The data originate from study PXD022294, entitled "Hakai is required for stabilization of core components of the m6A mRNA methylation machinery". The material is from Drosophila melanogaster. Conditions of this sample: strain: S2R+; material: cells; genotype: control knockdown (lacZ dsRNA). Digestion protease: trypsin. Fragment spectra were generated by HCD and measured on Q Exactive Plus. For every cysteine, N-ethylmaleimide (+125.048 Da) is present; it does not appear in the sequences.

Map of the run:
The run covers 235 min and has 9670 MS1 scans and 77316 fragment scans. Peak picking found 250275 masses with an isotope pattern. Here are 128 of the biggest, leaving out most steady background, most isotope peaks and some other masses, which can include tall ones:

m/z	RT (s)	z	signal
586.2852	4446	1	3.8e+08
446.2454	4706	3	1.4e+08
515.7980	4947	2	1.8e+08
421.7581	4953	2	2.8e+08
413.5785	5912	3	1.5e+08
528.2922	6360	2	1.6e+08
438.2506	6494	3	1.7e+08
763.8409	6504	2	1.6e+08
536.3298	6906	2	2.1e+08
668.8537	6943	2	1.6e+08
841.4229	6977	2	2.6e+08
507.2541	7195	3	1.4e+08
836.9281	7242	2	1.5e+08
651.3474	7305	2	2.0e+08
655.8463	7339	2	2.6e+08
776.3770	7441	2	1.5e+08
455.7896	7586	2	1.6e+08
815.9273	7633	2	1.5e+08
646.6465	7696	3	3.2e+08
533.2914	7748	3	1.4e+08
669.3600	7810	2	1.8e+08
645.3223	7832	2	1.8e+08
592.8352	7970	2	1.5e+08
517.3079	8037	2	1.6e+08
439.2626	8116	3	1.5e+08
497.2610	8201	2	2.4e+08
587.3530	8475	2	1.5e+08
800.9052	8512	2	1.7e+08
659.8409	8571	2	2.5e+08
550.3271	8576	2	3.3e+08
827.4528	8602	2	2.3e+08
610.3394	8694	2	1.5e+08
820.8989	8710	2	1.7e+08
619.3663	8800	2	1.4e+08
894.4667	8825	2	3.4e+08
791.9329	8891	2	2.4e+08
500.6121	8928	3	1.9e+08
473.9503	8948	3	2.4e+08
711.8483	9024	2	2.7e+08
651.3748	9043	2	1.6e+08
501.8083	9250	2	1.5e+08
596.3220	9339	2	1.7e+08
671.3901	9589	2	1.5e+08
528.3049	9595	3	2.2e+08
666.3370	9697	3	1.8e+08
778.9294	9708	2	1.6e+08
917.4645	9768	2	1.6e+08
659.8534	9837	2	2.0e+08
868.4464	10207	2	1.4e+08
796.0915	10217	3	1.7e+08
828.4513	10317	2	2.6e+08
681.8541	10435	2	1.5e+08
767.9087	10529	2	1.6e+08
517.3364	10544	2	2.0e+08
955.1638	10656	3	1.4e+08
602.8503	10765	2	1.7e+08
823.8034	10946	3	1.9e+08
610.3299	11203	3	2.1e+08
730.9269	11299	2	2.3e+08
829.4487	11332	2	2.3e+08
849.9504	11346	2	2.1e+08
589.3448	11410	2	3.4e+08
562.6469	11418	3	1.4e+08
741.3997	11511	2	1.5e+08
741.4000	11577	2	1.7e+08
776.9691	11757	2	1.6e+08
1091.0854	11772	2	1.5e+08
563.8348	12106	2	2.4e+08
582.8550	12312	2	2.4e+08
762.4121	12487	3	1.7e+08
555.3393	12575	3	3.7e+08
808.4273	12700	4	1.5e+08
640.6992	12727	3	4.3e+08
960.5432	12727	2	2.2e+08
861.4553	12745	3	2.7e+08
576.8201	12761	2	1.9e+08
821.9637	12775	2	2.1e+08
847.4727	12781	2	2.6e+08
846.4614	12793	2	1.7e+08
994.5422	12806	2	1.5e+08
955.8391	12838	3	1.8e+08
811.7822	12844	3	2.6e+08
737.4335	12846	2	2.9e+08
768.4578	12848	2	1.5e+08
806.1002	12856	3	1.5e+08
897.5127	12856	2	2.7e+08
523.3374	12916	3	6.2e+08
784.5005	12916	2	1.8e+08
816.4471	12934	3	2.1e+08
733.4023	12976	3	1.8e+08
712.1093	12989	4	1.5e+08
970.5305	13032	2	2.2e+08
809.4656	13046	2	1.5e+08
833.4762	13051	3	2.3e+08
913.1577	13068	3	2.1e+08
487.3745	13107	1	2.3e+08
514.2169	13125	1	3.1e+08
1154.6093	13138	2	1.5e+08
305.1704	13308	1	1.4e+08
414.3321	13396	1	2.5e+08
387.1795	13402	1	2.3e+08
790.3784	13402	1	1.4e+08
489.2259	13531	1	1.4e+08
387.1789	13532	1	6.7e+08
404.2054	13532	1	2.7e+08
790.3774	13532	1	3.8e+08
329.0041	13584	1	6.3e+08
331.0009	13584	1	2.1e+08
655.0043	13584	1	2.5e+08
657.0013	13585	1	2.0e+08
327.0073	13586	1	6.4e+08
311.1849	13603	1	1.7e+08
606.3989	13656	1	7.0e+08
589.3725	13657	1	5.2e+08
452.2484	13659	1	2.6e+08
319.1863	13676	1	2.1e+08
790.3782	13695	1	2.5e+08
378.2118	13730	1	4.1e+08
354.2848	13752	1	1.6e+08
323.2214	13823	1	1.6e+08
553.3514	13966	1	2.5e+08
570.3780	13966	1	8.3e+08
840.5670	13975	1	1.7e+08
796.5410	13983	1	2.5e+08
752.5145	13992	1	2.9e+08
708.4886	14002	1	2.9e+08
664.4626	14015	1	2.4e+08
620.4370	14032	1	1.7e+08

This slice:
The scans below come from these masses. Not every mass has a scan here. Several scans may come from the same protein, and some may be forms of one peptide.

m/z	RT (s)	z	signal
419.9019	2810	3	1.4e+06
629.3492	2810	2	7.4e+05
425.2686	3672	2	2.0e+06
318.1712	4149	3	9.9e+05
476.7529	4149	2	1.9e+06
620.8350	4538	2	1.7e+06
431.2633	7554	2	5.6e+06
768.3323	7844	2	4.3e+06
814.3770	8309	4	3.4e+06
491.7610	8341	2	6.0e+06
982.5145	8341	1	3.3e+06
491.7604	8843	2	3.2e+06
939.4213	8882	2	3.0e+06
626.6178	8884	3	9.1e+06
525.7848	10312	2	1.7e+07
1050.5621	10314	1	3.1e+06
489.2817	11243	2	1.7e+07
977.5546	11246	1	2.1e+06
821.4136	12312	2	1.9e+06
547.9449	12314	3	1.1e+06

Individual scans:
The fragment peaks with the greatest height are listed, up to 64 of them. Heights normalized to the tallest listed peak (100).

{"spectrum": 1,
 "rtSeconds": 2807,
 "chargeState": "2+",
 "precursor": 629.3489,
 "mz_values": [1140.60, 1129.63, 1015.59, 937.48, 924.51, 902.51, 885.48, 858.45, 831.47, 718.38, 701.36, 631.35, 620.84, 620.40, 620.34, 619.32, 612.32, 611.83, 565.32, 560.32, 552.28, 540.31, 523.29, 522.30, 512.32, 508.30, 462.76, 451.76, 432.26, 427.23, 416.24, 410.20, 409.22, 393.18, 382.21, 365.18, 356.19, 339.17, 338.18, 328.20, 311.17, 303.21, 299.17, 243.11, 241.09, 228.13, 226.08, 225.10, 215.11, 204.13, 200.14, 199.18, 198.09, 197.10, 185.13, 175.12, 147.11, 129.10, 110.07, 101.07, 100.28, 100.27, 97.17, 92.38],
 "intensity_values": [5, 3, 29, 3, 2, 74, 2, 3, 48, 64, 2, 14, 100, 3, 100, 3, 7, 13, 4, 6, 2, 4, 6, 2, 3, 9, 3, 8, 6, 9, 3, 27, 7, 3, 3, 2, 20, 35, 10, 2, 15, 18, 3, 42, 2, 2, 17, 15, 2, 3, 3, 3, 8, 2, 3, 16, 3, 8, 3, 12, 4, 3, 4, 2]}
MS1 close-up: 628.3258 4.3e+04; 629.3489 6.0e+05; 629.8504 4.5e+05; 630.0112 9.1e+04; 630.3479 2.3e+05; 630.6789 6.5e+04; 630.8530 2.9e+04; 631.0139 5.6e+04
ID: QNIALSAQEKR
Posterior probability: 0.99
Source protein: Rabconnectin-3A (Rbcn-3A, Q9W425)
Peak labels: precursor-NH3 2+ at 620.84, precursor-H2O 2+ at 620.34, y8 at 902.51, y6 at 718.38, y7 at 831.47, b2 at 243.11, b3-NH3 at 339.17, y9 at 1015.59, b4-NH3 at 410.20, b3 at 356.19, y2 at 303.21, b2-NH3 at 226.08, y1 at 175.12, b2-H2O at 225.10, y5 at 631.35, a1 at 101.07, b3-H2O at 338.18, b4 at 427.23, y9 2+ at 508.30, y8 2+ at 451.76, b4-H2O at 409.22, b5-NH3 at 523.29, y3 at 432.26, y4 at 560.32, y10 2+ at 565.32, b5 at 540.31, b9-H2O at 937.48, y7 2+ at 416.24, a5 at 512.32, internal NI-CO at 200.14, y10 at 1129.63, internal NIA at 299.17, internal IA at 185.13, a3 at 328.20, a2 at 215.11, y6-NH3 at 701.36, internal NI at 228.13, y8-NH3 at 885.48, b5-H2O at 522.30

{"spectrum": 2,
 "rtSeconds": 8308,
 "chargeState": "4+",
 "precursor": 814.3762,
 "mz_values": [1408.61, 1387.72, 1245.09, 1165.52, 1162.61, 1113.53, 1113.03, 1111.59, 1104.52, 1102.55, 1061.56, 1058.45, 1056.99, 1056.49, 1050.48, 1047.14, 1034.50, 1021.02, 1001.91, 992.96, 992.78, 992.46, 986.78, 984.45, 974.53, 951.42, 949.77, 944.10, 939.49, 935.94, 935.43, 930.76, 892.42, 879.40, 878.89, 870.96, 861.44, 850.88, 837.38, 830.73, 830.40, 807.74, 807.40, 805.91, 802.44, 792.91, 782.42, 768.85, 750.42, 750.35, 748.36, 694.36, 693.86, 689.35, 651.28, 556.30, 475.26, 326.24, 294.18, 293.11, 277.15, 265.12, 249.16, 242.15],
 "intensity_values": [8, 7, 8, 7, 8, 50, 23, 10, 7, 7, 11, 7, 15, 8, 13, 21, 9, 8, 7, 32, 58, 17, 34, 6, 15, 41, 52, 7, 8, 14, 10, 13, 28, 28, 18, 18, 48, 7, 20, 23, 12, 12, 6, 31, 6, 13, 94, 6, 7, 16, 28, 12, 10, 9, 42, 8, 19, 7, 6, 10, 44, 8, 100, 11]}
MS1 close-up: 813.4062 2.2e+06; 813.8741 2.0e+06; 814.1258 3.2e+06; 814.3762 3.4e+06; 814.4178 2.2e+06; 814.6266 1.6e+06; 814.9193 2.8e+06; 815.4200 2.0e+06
ID: LYEGDGEGCYYHHLLHEHILGTDAATGR as its M+2 isotope
Posterior probability: 0.99
Source protein: Rabconnectin-3A (Rbcn-3A, Q9W425)
Peak labels: a2 at 249.16, y26 3+ at 992.78, y25 3+ at 949.77, y9 at 861.44, b2 at 277.15, y23 3+ at 892.42, y8 at 748.36, y21 3+ isotope at 830.73, y27 3+ at 1047.14, y5 at 475.26, y16 2+ at 870.96, y10 at 974.53, y24 3+ at 930.76, y21 3+ at 830.40, internal YE at 293.11, y11 at 1111.59, y13 2+ at 689.35, y11 2+ at 556.30, y18 2+ at 1021.02, y17 2+ at 939.49, internal YE-CO at 265.12, y21 2+ at 1245.09, y19 2+ at 1102.55, y15 2+ at 802.44

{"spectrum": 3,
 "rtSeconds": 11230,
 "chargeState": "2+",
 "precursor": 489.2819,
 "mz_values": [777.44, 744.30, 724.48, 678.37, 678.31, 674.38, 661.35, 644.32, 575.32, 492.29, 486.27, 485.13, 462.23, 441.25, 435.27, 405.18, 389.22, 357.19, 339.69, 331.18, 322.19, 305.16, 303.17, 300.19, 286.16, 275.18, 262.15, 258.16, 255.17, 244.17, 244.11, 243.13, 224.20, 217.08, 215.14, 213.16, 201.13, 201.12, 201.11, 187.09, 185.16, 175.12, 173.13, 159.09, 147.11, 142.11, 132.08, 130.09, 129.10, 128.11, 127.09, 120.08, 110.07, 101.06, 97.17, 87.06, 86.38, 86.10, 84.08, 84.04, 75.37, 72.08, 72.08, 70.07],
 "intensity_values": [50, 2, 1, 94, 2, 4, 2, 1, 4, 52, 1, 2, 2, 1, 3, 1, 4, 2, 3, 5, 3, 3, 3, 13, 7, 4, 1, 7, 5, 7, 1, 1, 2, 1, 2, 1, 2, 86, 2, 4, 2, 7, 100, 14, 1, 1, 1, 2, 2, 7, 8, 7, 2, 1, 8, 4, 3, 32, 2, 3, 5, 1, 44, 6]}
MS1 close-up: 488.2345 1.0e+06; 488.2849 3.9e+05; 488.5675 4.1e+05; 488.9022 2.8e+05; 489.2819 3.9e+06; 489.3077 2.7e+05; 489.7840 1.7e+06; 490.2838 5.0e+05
ID: SLVWGLFR
Posterior probability: 0.99
Source protein: Rabconnectin-3A (Rbcn-3A, Q9W425)
Peak labels: a2 at 173.13, y5 at 678.37, b2 at 201.12, y4 at 492.29, y6 at 777.44, imm V at 72.08, imm L/I at 86.10, imm W at 159.09, b3 at 300.19, internal VW at 286.16, y1 at 175.12, imm F at 120.08, internal VW-CO at 258.16, y5-NH3 2+ at 331.18, y6 2+ at 389.22, y5 2+ at 339.69, y2 at 322.19, y3 at 435.27, y2-NH3 at 305.16, y5-NH3 at 661.35, internal WGL at 357.19, internal LV-CO at 185.16, internal WG at 244.11, internal LV at 213.16, b4 at 486.27

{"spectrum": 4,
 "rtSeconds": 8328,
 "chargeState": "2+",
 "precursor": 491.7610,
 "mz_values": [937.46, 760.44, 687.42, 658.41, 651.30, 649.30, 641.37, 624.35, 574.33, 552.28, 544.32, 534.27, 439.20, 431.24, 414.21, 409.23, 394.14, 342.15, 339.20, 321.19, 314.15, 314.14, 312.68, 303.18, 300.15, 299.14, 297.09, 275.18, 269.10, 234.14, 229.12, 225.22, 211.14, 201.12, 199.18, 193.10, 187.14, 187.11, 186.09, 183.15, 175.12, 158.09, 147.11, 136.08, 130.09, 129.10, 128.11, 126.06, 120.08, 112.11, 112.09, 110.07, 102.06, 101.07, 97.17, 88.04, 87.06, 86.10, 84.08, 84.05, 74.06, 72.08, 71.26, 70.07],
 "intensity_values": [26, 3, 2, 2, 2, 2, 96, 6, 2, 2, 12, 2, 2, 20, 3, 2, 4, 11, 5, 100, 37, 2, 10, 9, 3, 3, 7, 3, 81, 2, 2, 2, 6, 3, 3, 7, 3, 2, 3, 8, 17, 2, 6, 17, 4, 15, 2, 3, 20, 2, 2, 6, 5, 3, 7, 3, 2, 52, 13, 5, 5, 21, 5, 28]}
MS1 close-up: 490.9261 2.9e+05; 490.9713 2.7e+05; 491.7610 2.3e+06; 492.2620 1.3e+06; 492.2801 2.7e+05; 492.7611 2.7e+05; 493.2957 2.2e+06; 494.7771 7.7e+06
ID: CLPLQQR
Posterior probability: 0.99
Source protein: Rabconnectin-3A (Rbcn-3A, Q9W425)
Peak labels: y5 2+ at 321.19, y5 at 641.37, imm L/I at 86.10, a2 at 314.15, imm P at 70.07, y3 at 431.24, y1 at 175.12, y4 at 544.32, b2 at 342.15, y5-NH3 2+ at 312.68, y2 at 303.18, internal LP-CO at 183.15, y5-NH3 at 624.35, internal LP at 211.14, imm Q-NH3 at 84.05, internal PLQ at 339.20, imm Q at 101.07, y3-NH3 at 414.21, imm R-NH3 at 112.09, b4 at 552.28, y1-NH3 at 158.09, b3 at 439.20, b4-H2O at 534.27

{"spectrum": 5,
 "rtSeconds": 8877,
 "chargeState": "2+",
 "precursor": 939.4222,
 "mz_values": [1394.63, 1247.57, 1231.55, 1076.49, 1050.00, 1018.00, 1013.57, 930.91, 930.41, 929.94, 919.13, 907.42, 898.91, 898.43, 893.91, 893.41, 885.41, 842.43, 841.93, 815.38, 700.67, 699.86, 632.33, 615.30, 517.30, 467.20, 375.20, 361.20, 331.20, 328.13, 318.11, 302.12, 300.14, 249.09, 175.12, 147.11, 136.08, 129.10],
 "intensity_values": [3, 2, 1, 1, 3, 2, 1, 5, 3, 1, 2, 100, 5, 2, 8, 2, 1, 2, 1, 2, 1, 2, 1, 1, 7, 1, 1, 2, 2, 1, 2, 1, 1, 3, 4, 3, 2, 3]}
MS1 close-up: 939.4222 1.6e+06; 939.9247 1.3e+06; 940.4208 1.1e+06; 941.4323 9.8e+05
ID: M(+15.99)TAFFGNNFAEDRWR
Posterior probability: 0.90
Source protein: Rabconnectin-3A (Rbcn-3A, Q9W425)
Peak labels: precursor-CH4SO 2+ at 907.42, y3 at 517.30, precursor-NH3 2+ at 930.91, y1 at 175.12, precursor-H2O 2+ at 930.41, y11-NH3 at 1394.63, b2 at 249.09, y13 2+ at 815.38, y2 at 361.20, b3-H2O at 302.12, y8-NH3 at 1076.49, y4-NH3 at 615.30, y4 at 632.33, b4 at 467.20

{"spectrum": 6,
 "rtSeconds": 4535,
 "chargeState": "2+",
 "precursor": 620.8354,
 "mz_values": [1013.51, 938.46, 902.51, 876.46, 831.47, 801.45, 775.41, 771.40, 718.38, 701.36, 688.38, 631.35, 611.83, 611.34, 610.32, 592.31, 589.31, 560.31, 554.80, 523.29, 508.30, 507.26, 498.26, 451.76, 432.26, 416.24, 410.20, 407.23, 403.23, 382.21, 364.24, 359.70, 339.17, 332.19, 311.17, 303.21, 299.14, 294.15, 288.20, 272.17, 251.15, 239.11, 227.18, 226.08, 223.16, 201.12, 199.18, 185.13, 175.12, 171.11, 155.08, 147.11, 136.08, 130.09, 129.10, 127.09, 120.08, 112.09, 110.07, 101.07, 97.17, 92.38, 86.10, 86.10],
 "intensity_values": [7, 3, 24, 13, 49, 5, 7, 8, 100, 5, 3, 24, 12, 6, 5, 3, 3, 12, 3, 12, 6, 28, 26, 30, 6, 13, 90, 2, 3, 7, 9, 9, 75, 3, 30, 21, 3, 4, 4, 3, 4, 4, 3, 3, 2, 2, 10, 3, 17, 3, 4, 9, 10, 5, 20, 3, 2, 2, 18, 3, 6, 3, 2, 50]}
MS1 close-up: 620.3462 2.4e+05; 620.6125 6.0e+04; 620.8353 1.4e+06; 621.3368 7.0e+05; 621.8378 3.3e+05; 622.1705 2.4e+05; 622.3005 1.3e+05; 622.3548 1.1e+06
Relative to scan 1, this peptide measures about 17.03 Da lighter. Shared peaks include that scan's y4, y5, y6, y7, y7 2+, y8, y8 2+ and y9 2+. Shifted by that mass: that scan's b2 to 226.08, b3 to 339.17, b4 to 410.20, b5 to 523.29.
ID: (-17.03)-QNIALSAQEKR
Posterior probability: 0.99
Source protein: Rabconnectin-3A (Rbcn-3A, Q9W425)
Peak labels: y6 at 718.38, b4 at 410.20, b3 at 339.17, imm L/I at 86.10, y7 at 831.47, y8 2+ at 451.76, a3 at 311.17, y8 at 902.51, y5 at 631.35, y2 at 303.21, y1 at 175.12, y7 2+ at 416.24, b5 at 523.29, precursor-H2O 2+ at 611.83, y4 at 560.31, y6 2+ at 359.70, a4 at 382.21, y9 2+ at 508.30, y3 at 432.26, b6 at 610.32, y6-NH3 at 701.36, b2 at 226.08, internal IA at 185.13, imm Q at 101.07, b9 at 938.46, b6-H2O at 592.31, internal LS at 201.12, y7-H2O 2+ at 407.23, imm R-NH3 at 112.09

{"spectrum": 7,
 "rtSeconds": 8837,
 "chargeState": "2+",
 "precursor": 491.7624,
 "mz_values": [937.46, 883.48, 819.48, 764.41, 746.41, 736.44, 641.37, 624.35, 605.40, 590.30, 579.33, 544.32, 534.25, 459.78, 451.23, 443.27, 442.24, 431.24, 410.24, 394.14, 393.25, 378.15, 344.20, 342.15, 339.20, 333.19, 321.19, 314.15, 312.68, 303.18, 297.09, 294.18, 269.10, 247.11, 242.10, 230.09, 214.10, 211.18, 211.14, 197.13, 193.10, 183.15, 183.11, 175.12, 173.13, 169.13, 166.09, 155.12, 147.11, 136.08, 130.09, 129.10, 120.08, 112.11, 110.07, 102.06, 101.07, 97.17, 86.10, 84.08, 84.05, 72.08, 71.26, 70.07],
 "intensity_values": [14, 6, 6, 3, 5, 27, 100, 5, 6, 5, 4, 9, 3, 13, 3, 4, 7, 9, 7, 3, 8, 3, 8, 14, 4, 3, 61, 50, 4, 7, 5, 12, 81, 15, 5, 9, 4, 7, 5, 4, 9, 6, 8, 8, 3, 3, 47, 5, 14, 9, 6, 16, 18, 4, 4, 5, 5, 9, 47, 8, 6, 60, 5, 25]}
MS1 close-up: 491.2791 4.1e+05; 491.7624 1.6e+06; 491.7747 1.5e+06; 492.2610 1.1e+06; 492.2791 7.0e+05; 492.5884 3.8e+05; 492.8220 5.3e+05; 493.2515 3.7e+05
Same precursor as scan 4, but 8 min later. The peaks in common include that scan's b2, y1, y2, y3, y4, y5 and y5 2+.
ID: CLPLQQR
Posterior probability: 0.98
Source protein: Rabconnectin-3A (Rbcn-3A, Q9W425)
Peak labels: y5 at 641.37, y5 2+ at 321.19, a2 at 314.15, imm L/I at 86.10, imm P at 70.07, b2 at 342.15, y3 at 431.24, y4 at 544.32, y1 at 175.12, y2 at 303.18, imm Q-NH3 at 84.05, imm Q at 101.07, y5-NH3 at 624.35, y5-NH3 2+ at 312.68, internal PLQ at 339.20
Likely interfering peptide: VM(+15.99)MLVVFK, 2+, precursor 491.78. Ions: y1 at 147.11, b2 at 247.11, y2 at 294.18, b3 at 378.15, y3 at 393.25, b5 at 590.30, y5 at 605.40, y6 at 736.44, y7 at 883.48

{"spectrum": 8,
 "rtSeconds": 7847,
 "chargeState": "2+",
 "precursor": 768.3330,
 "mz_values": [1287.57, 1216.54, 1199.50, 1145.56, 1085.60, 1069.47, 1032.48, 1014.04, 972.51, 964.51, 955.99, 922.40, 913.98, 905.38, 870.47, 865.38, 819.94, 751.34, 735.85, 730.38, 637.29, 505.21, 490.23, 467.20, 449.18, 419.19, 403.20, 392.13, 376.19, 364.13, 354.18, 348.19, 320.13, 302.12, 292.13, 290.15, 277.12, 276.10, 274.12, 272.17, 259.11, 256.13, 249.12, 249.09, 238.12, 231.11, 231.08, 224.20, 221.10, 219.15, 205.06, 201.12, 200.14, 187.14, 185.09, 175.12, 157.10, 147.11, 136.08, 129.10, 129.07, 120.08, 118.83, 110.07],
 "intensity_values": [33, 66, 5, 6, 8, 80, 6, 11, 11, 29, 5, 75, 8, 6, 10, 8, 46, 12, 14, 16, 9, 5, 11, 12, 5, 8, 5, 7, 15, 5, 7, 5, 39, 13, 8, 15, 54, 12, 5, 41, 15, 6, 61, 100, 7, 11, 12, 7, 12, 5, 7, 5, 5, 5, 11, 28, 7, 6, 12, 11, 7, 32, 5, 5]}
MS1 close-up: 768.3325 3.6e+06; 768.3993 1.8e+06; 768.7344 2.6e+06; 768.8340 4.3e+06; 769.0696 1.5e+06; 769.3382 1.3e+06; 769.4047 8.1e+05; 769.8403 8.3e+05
Compared with scan 5, the neutral mass is about 342.18 Da lighter. The peaks in common include that scan's b2, b4 and y1. Moved by the same mass: scan 5's y4 to 290.15 (y2 here).
ID: M(+15.99)TAFFGNNFAEDR
Posterior probability: 0.99
Source protein: Rabconnectin-3A (Rbcn-3A, Q9W425)
Peak labels: b2 at 249.09, y9 at 1069.47, y8 at 922.40, y10 at 1216.54, b3 at 320.13, y11 at 1287.57, imm F at 120.08, y1 at 175.12, y2 at 290.15, b3-H2O at 302.12, b2-H2O at 231.08, b4 at 467.20, y6 at 751.34, a2 at 221.10, y4 at 490.23, b2-CH4SO at 185.09, y5 at 637.29, y7 at 865.38, a3 at 292.13, y3 at 419.19, b3-CH4SO at 256.13, y8-NH3 at 905.38, y10-NH3 at 1199.50, b4-CH4SO at 403.20, b4-H2O at 449.18

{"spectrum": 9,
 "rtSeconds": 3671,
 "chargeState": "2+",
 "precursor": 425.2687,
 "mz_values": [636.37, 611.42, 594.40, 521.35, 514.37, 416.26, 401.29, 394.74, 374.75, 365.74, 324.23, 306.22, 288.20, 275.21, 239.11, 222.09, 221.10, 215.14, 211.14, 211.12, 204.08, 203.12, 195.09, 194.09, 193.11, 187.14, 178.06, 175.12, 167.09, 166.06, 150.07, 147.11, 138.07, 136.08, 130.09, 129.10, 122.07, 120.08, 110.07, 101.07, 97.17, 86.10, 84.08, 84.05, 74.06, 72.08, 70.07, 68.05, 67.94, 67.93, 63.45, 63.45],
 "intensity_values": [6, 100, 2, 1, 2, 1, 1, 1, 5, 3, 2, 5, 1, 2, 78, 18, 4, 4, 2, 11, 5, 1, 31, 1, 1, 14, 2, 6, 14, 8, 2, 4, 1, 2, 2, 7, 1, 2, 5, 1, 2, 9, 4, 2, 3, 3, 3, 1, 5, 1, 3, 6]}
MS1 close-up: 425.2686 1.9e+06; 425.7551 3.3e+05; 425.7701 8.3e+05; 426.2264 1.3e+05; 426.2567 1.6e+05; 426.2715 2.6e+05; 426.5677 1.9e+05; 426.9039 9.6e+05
ID: THPLLIR
Posterior probability: 0.99
Source protein: Rabconnectin-3A (Rbcn-3A, Q9W425)
Peak labels: y5 at 611.42, b2 at 239.11, a2 at 211.12, imm L/I at 86.10, y1 at 175.12, imm H at 110.07, y6 2+ at 374.75, y5 2+ at 306.22, b2-H2O at 221.10, imm P at 70.07, a1 at 74.06, y4 at 514.37, internal PL at 211.14, internal PLL at 324.23, y5-NH3 at 594.40, y3 at 401.29, y2 at 288.20, precursor-H2O 2+ at 416.26

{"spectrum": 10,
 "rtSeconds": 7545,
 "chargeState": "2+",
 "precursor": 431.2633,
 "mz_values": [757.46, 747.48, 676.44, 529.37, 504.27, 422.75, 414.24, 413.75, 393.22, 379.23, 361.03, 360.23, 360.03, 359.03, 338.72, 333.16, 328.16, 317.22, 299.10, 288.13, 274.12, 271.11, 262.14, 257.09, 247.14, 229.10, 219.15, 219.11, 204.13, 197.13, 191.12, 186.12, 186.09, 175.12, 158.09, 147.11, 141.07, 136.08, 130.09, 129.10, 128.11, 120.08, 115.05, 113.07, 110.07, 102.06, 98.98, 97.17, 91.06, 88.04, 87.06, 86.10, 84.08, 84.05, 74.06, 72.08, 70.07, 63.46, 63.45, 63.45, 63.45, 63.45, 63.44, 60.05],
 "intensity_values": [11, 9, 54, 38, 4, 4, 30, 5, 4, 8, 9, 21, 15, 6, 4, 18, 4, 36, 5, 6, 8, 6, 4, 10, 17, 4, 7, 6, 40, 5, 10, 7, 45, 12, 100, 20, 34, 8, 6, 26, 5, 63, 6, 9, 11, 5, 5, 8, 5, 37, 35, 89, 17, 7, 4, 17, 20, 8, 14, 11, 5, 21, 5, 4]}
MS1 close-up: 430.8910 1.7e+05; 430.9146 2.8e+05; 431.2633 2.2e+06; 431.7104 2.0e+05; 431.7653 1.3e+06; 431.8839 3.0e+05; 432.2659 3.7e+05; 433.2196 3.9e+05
ID: NAFVLLGK
Posterior probability: 0.99
Source protein: Rabconnectin-3A (Rbcn-3A, Q9W425)
Peak labels: a2 at 158.09, imm L/I at 86.10, imm F at 120.08, y6 at 676.44, b2 at 186.09, y2 at 204.13, y5 at 529.37, y3 at 317.22, a1 at 87.06, y1-H2O at 129.10, internal FVL at 360.23, y1 at 147.11, b3 at 333.16, imm K-NH3 at 84.08, internal FV at 247.14, imm V at 72.08, internal AF-CO at 191.12, y7 at 747.48, internal FV-CO at 219.15, y2-H2O at 186.12, y1-NH3 at 130.09, internal AF at 219.11, y6 2+ at 338.72, precursor-NH3 2+ at 422.75

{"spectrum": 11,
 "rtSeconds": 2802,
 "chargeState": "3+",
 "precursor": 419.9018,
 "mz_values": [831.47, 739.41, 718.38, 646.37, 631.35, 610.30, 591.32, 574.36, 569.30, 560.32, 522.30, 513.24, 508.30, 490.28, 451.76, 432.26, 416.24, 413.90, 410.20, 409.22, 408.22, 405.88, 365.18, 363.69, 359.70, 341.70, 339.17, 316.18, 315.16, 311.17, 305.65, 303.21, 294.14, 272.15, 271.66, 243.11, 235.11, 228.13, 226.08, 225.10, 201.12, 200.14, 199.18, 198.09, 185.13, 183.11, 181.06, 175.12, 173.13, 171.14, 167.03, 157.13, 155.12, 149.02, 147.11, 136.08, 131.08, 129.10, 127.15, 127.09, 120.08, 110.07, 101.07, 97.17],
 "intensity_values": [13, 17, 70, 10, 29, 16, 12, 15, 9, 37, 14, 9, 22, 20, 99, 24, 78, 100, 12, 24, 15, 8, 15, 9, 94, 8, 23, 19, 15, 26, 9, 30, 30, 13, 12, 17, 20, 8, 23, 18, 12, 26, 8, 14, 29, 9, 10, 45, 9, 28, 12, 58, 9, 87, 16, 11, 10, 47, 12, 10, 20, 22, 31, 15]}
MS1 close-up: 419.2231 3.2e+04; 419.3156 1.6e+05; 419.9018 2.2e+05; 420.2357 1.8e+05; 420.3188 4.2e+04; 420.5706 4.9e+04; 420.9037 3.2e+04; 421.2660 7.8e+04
Same neutral mass as scan 1, at another charge and at about the same time. Recurring here: that scan's y3, y4, y5, y6, y7, y7 2+, y8 2+ and y9 2+.
ID: QNIALSAQEKR
Posterior probability: 0.99
Source protein: Rabconnectin-3A (Rbcn-3A, Q9W425)
Peak labels: precursor-H2O 3+ at 413.90, y8 2+ at 451.76, y6 2+ at 359.70, y7 2+ at 416.24, y6 at 718.38, internal IA-CO at 157.13, y1 at 175.12, y4 at 560.32, a1 at 101.07, y2 at 303.21, internal IA at 185.13, y5 at 631.35, internal NI-CO at 200.14, y3 at 432.26, b4-H2O at 409.22, b3-NH3 at 339.17, b2-NH3 at 226.08, y9 2+ at 508.30, y5 2+ at 316.18, b2-H2O at 225.10, b2 at 243.11, b5-H2O at 522.30, y7 at 831.47, y4-NH3 2+ at 272.15, y4-H2O 2+ at 271.66, internal LS at 201.12, b4-NH3 at 410.20, internal LS-CO at 173.13, internal LS-H2O at 183.11, internal NI at 228.13

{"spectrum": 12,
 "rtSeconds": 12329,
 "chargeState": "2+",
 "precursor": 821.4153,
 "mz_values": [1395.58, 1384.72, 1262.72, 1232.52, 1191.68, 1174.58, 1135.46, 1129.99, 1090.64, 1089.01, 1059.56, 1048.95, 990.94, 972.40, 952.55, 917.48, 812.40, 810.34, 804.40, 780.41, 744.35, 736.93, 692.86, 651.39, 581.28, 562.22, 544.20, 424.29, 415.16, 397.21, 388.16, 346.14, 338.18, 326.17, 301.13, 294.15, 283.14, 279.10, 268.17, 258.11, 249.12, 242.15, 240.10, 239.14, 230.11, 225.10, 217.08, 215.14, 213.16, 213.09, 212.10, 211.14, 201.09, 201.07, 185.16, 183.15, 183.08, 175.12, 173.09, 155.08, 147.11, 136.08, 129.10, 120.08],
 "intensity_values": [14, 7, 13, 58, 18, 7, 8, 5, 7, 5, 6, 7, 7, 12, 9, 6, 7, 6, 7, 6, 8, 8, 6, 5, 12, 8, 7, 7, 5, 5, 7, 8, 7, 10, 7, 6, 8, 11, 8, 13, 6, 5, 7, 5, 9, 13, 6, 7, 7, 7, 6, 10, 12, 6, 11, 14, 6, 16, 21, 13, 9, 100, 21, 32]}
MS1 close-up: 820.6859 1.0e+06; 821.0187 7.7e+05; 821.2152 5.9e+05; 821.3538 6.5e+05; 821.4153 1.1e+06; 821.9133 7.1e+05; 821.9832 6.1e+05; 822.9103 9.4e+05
ID: QEPLDAAIYYLAM(+15.99)K
Posterior probability: 0.99
Source protein: Rabconnectin-3A (Rbcn-3A, Q9W425)
Peak labels: imm Y at 136.08, y1-H2O at 129.10, b2 at 258.11, internal PLD at 326.17, a2 at 230.11, y1 at 147.11, y12 at 1384.72, y10 at 1174.58, b2-H2O at 240.10, precursor-H2O 2+ at 812.40, y6 at 804.40, y7 at 917.48, y2 at 294.15, y9 at 1059.56, y12 2+ at 692.86, internal PLDA at 397.21

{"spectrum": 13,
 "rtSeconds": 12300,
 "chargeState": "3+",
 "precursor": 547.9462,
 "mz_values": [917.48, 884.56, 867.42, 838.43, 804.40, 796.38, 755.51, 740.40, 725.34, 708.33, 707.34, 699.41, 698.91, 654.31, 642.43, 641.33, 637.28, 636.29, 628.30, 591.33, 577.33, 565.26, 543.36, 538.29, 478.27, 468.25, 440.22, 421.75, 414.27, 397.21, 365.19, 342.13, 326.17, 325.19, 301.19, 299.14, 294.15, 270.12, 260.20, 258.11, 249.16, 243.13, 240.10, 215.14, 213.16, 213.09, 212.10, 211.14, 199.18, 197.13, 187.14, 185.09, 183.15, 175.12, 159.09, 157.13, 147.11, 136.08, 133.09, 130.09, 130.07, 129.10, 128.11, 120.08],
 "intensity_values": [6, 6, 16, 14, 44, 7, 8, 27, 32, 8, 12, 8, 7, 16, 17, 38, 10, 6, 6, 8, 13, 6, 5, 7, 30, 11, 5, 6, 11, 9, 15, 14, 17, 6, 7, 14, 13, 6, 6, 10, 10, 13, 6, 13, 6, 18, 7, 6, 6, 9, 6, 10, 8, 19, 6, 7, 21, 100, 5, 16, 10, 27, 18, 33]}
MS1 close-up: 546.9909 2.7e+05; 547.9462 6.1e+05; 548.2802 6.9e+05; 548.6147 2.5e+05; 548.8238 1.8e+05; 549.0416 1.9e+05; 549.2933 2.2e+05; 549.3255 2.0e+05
Same neutral mass as scan 12, in a different charge state and at about the same time. Shared peaks include scan 12's b2, y1, y2, y6 and y7.
ID: QEPLDAAIYYLAM(+15.99)K
Posterior probability: 0.99
Source protein: Rabconnectin-3A (Rbcn-3A, Q9W425)
Peak labels: imm Y at 136.08, y6 at 804.40, y5 at 641.33, b7 at 725.34, y4 at 478.27, y1-H2O at 129.10, y6-CH4SO at 740.40, y1 at 147.11, internal PLD at 326.17, b6 at 654.31, y1-NH3 at 130.09, y3 at 365.19, b8 at 838.43, y2 at 294.15, y5-CH4SO at 577.33, b7-H2O at 707.34, y4-CH4SO at 414.27, b4 at 468.25, b2 at 258.11, b6-NH3 at 637.28, internal PLDA at 397.21, internal PL-CO at 183.15, y3-CH4SO at 301.19, y7 at 917.48, b2-H2O at 240.10, b5-H2O at 565.26, internal PL at 211.14, b6-H2O at 636.29, internal IYY at 440.22

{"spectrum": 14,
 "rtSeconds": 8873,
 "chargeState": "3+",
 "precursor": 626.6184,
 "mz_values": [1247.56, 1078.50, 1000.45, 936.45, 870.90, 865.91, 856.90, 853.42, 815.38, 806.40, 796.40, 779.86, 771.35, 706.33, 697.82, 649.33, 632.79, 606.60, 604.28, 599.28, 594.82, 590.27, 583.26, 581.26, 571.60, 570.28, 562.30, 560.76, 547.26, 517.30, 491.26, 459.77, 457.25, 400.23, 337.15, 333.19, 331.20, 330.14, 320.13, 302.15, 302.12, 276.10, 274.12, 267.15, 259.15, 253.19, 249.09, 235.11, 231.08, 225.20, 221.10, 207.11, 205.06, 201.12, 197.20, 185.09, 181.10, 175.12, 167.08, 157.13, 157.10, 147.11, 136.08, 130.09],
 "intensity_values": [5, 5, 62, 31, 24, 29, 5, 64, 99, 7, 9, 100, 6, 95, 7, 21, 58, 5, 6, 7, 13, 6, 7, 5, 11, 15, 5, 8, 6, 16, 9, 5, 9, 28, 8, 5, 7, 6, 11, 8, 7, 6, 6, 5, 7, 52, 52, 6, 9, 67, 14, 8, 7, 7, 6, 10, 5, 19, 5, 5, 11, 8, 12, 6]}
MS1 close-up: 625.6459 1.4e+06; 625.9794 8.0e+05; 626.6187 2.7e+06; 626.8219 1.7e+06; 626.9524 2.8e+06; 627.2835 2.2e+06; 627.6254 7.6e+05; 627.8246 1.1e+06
The same neutral mass as scan 5, in a different charge state and at about the same time. Recurring here: that scan's b2, y1, y3 and y13 2+.
ID: M(+15.99)TAFFGNNFAEDRWR
Posterior probability: 0.99
Source protein: Rabconnectin-3A (Rbcn-3A, Q9W425)
Peak labels: y12 2+ at 779.86, y13 2+ at 815.38, y11 2+ at 706.33, y10 2+ at 632.79, b2 at 249.09, y14 2+ at 865.91, y1 at 175.12, y3 at 517.30, a2 at 221.10, b3 at 320.13, b2-CH4SO at 185.09, b2-H2O at 231.08, y3 2+ at 259.15, b3-H2O at 302.12, y11-NH3 2+ at 697.82, y9 2+ at 604.28, y12-NH3 2+ at 771.35, y8 2+ at 547.26, y10-NH3 at 1247.56, y14-H2O 2+ at 856.90

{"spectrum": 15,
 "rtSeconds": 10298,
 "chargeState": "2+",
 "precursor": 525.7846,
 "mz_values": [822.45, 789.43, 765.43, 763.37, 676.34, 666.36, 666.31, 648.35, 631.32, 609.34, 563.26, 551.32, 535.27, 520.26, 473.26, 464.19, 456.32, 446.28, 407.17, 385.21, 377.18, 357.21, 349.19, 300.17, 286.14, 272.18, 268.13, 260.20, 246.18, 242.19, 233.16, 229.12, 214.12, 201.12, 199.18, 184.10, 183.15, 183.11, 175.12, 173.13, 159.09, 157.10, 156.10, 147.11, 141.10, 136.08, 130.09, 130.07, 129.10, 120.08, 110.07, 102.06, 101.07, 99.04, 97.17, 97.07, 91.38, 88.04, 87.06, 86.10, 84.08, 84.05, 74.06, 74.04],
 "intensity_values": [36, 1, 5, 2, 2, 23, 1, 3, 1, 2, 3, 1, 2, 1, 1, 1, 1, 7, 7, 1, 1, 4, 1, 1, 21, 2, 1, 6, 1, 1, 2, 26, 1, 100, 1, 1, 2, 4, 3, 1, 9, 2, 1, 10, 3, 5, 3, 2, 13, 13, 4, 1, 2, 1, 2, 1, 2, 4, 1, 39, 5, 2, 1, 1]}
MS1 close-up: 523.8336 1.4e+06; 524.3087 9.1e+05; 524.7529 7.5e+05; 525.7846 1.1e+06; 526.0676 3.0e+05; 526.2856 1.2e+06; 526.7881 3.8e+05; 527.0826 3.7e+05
ID: DLGVGYWLK
Posterior probability: 0.99
Source protein: Rabconnectin-3A (Rbcn-3A, Q9W425)
Peak labels: a2 at 201.12, imm L/I at 86.10, y7 at 822.45, b2 at 229.12, y5 at 666.36, b3 at 286.14, y1-H2O at 129.10, y1 at 147.11, imm W at 159.09, internal GYW at 407.17, y3 at 446.28, y2 at 260.20, y6 at 765.43, imm K-NH3 at 84.08, imm Y at 136.08, a1 at 88.04, a4 at 357.21, y1-NH3 at 130.09, internal GV at 157.10, internal WL-CO at 272.18, y4 at 609.34, internal GVGY at 377.18, y2-H2O at 242.19, internal GVG at 214.12, b3-H2O at 268.13, internal WL at 300.17, internal GYWL at 520.26, b4 at 385.21

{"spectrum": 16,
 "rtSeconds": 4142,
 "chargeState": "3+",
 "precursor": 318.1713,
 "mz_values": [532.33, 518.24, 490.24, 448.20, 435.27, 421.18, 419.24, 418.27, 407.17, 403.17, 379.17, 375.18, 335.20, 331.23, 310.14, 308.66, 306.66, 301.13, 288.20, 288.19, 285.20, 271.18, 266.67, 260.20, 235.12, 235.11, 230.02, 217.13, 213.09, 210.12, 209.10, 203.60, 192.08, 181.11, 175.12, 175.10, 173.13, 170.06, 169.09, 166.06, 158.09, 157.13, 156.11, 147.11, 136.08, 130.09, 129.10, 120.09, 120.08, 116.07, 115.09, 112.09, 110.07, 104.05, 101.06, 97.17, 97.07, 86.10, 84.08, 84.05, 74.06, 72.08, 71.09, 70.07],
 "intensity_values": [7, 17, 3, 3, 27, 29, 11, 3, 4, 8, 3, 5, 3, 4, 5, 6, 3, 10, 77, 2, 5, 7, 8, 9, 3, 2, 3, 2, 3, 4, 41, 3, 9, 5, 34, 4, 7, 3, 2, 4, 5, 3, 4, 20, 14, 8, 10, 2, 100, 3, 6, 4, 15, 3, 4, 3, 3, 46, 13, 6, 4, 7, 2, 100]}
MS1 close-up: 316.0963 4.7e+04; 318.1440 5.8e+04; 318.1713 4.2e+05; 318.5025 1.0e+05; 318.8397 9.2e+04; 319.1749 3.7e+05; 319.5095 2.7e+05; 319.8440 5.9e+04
ID: AHPDPFLR
Posterior probability: 0.99
Source protein: Rabconnectin-3A (Rbcn-3A, Q9W425)
Peak labels: imm F at 120.08, imm P at 70.07, y2 at 288.20, imm L/I at 86.10, b2 at 209.10, y1 at 175.12, b4 at 421.18, y3 at 435.27, b5 at 518.24, imm H at 110.07, b4-H2O at 403.17, y4 2+ at 266.67, y4 at 532.33, y2-NH3 at 271.18, y1-NH3 at 158.09, a2 at 181.11, internal PDP at 310.14, imm R-NH3 at 112.09, a5 at 490.24, internal PD at 213.09, internal HP at 235.12

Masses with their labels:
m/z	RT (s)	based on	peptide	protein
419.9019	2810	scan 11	QNIALSAQEKR	Rbcn-3A
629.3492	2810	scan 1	QNIALSAQEKR	Rbcn-3A
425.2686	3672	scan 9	THPLLIR	Rbcn-3A
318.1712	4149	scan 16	AHPDPFLR	Rbcn-3A
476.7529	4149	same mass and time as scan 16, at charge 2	AHPDPFLR	Rbcn-3A
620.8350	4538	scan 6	(-17.03)-QNIALSAQEKR	Rbcn-3A
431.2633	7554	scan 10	NAFVLLGK	Rbcn-3A
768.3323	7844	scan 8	M(+15.99)TAFFGNNFAEDR	Rbcn-3A
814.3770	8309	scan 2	LYEGDGEGCYYHHLLHEHILGTDAATGR as its M+2 isotope	Rbcn-3A
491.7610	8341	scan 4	CLPLQQR	Rbcn-3A
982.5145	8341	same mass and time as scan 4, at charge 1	CLPLQQR	Rbcn-3A
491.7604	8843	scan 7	CLPLQQR	Rbcn-3A
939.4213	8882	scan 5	M(+15.99)TAFFGNNFAEDRWR	Rbcn-3A
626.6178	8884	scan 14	M(+15.99)TAFFGNNFAEDRWR	Rbcn-3A
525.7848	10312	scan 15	DLGVGYWLK	Rbcn-3A
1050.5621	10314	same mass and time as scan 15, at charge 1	DLGVGYWLK	Rbcn-3A
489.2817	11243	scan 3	SLVWGLFR	Rbcn-3A
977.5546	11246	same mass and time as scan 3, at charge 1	SLVWGLFR	Rbcn-3A
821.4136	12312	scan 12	QEPLDAAIYYLAM(+15.99)K	Rbcn-3A
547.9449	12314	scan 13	QEPLDAAIYYLAM(+15.99)K	Rbcn-3A

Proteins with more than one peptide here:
- Scans 1, 2, 3, 4, 5, 6, 7, 8, 9, 10, 11, 12, 13, 14, 15 and 16: 11 peptides of Rabconnectin-3A (Rbcn-3A, Q9W425). These scans cover residues 1901-1907, 1951-1959, 1980-1993, 1996-2003, 2010-2024, 2030-2037, 2076-2103, 2109-2116 and 2171-2188 of its 3426 residues.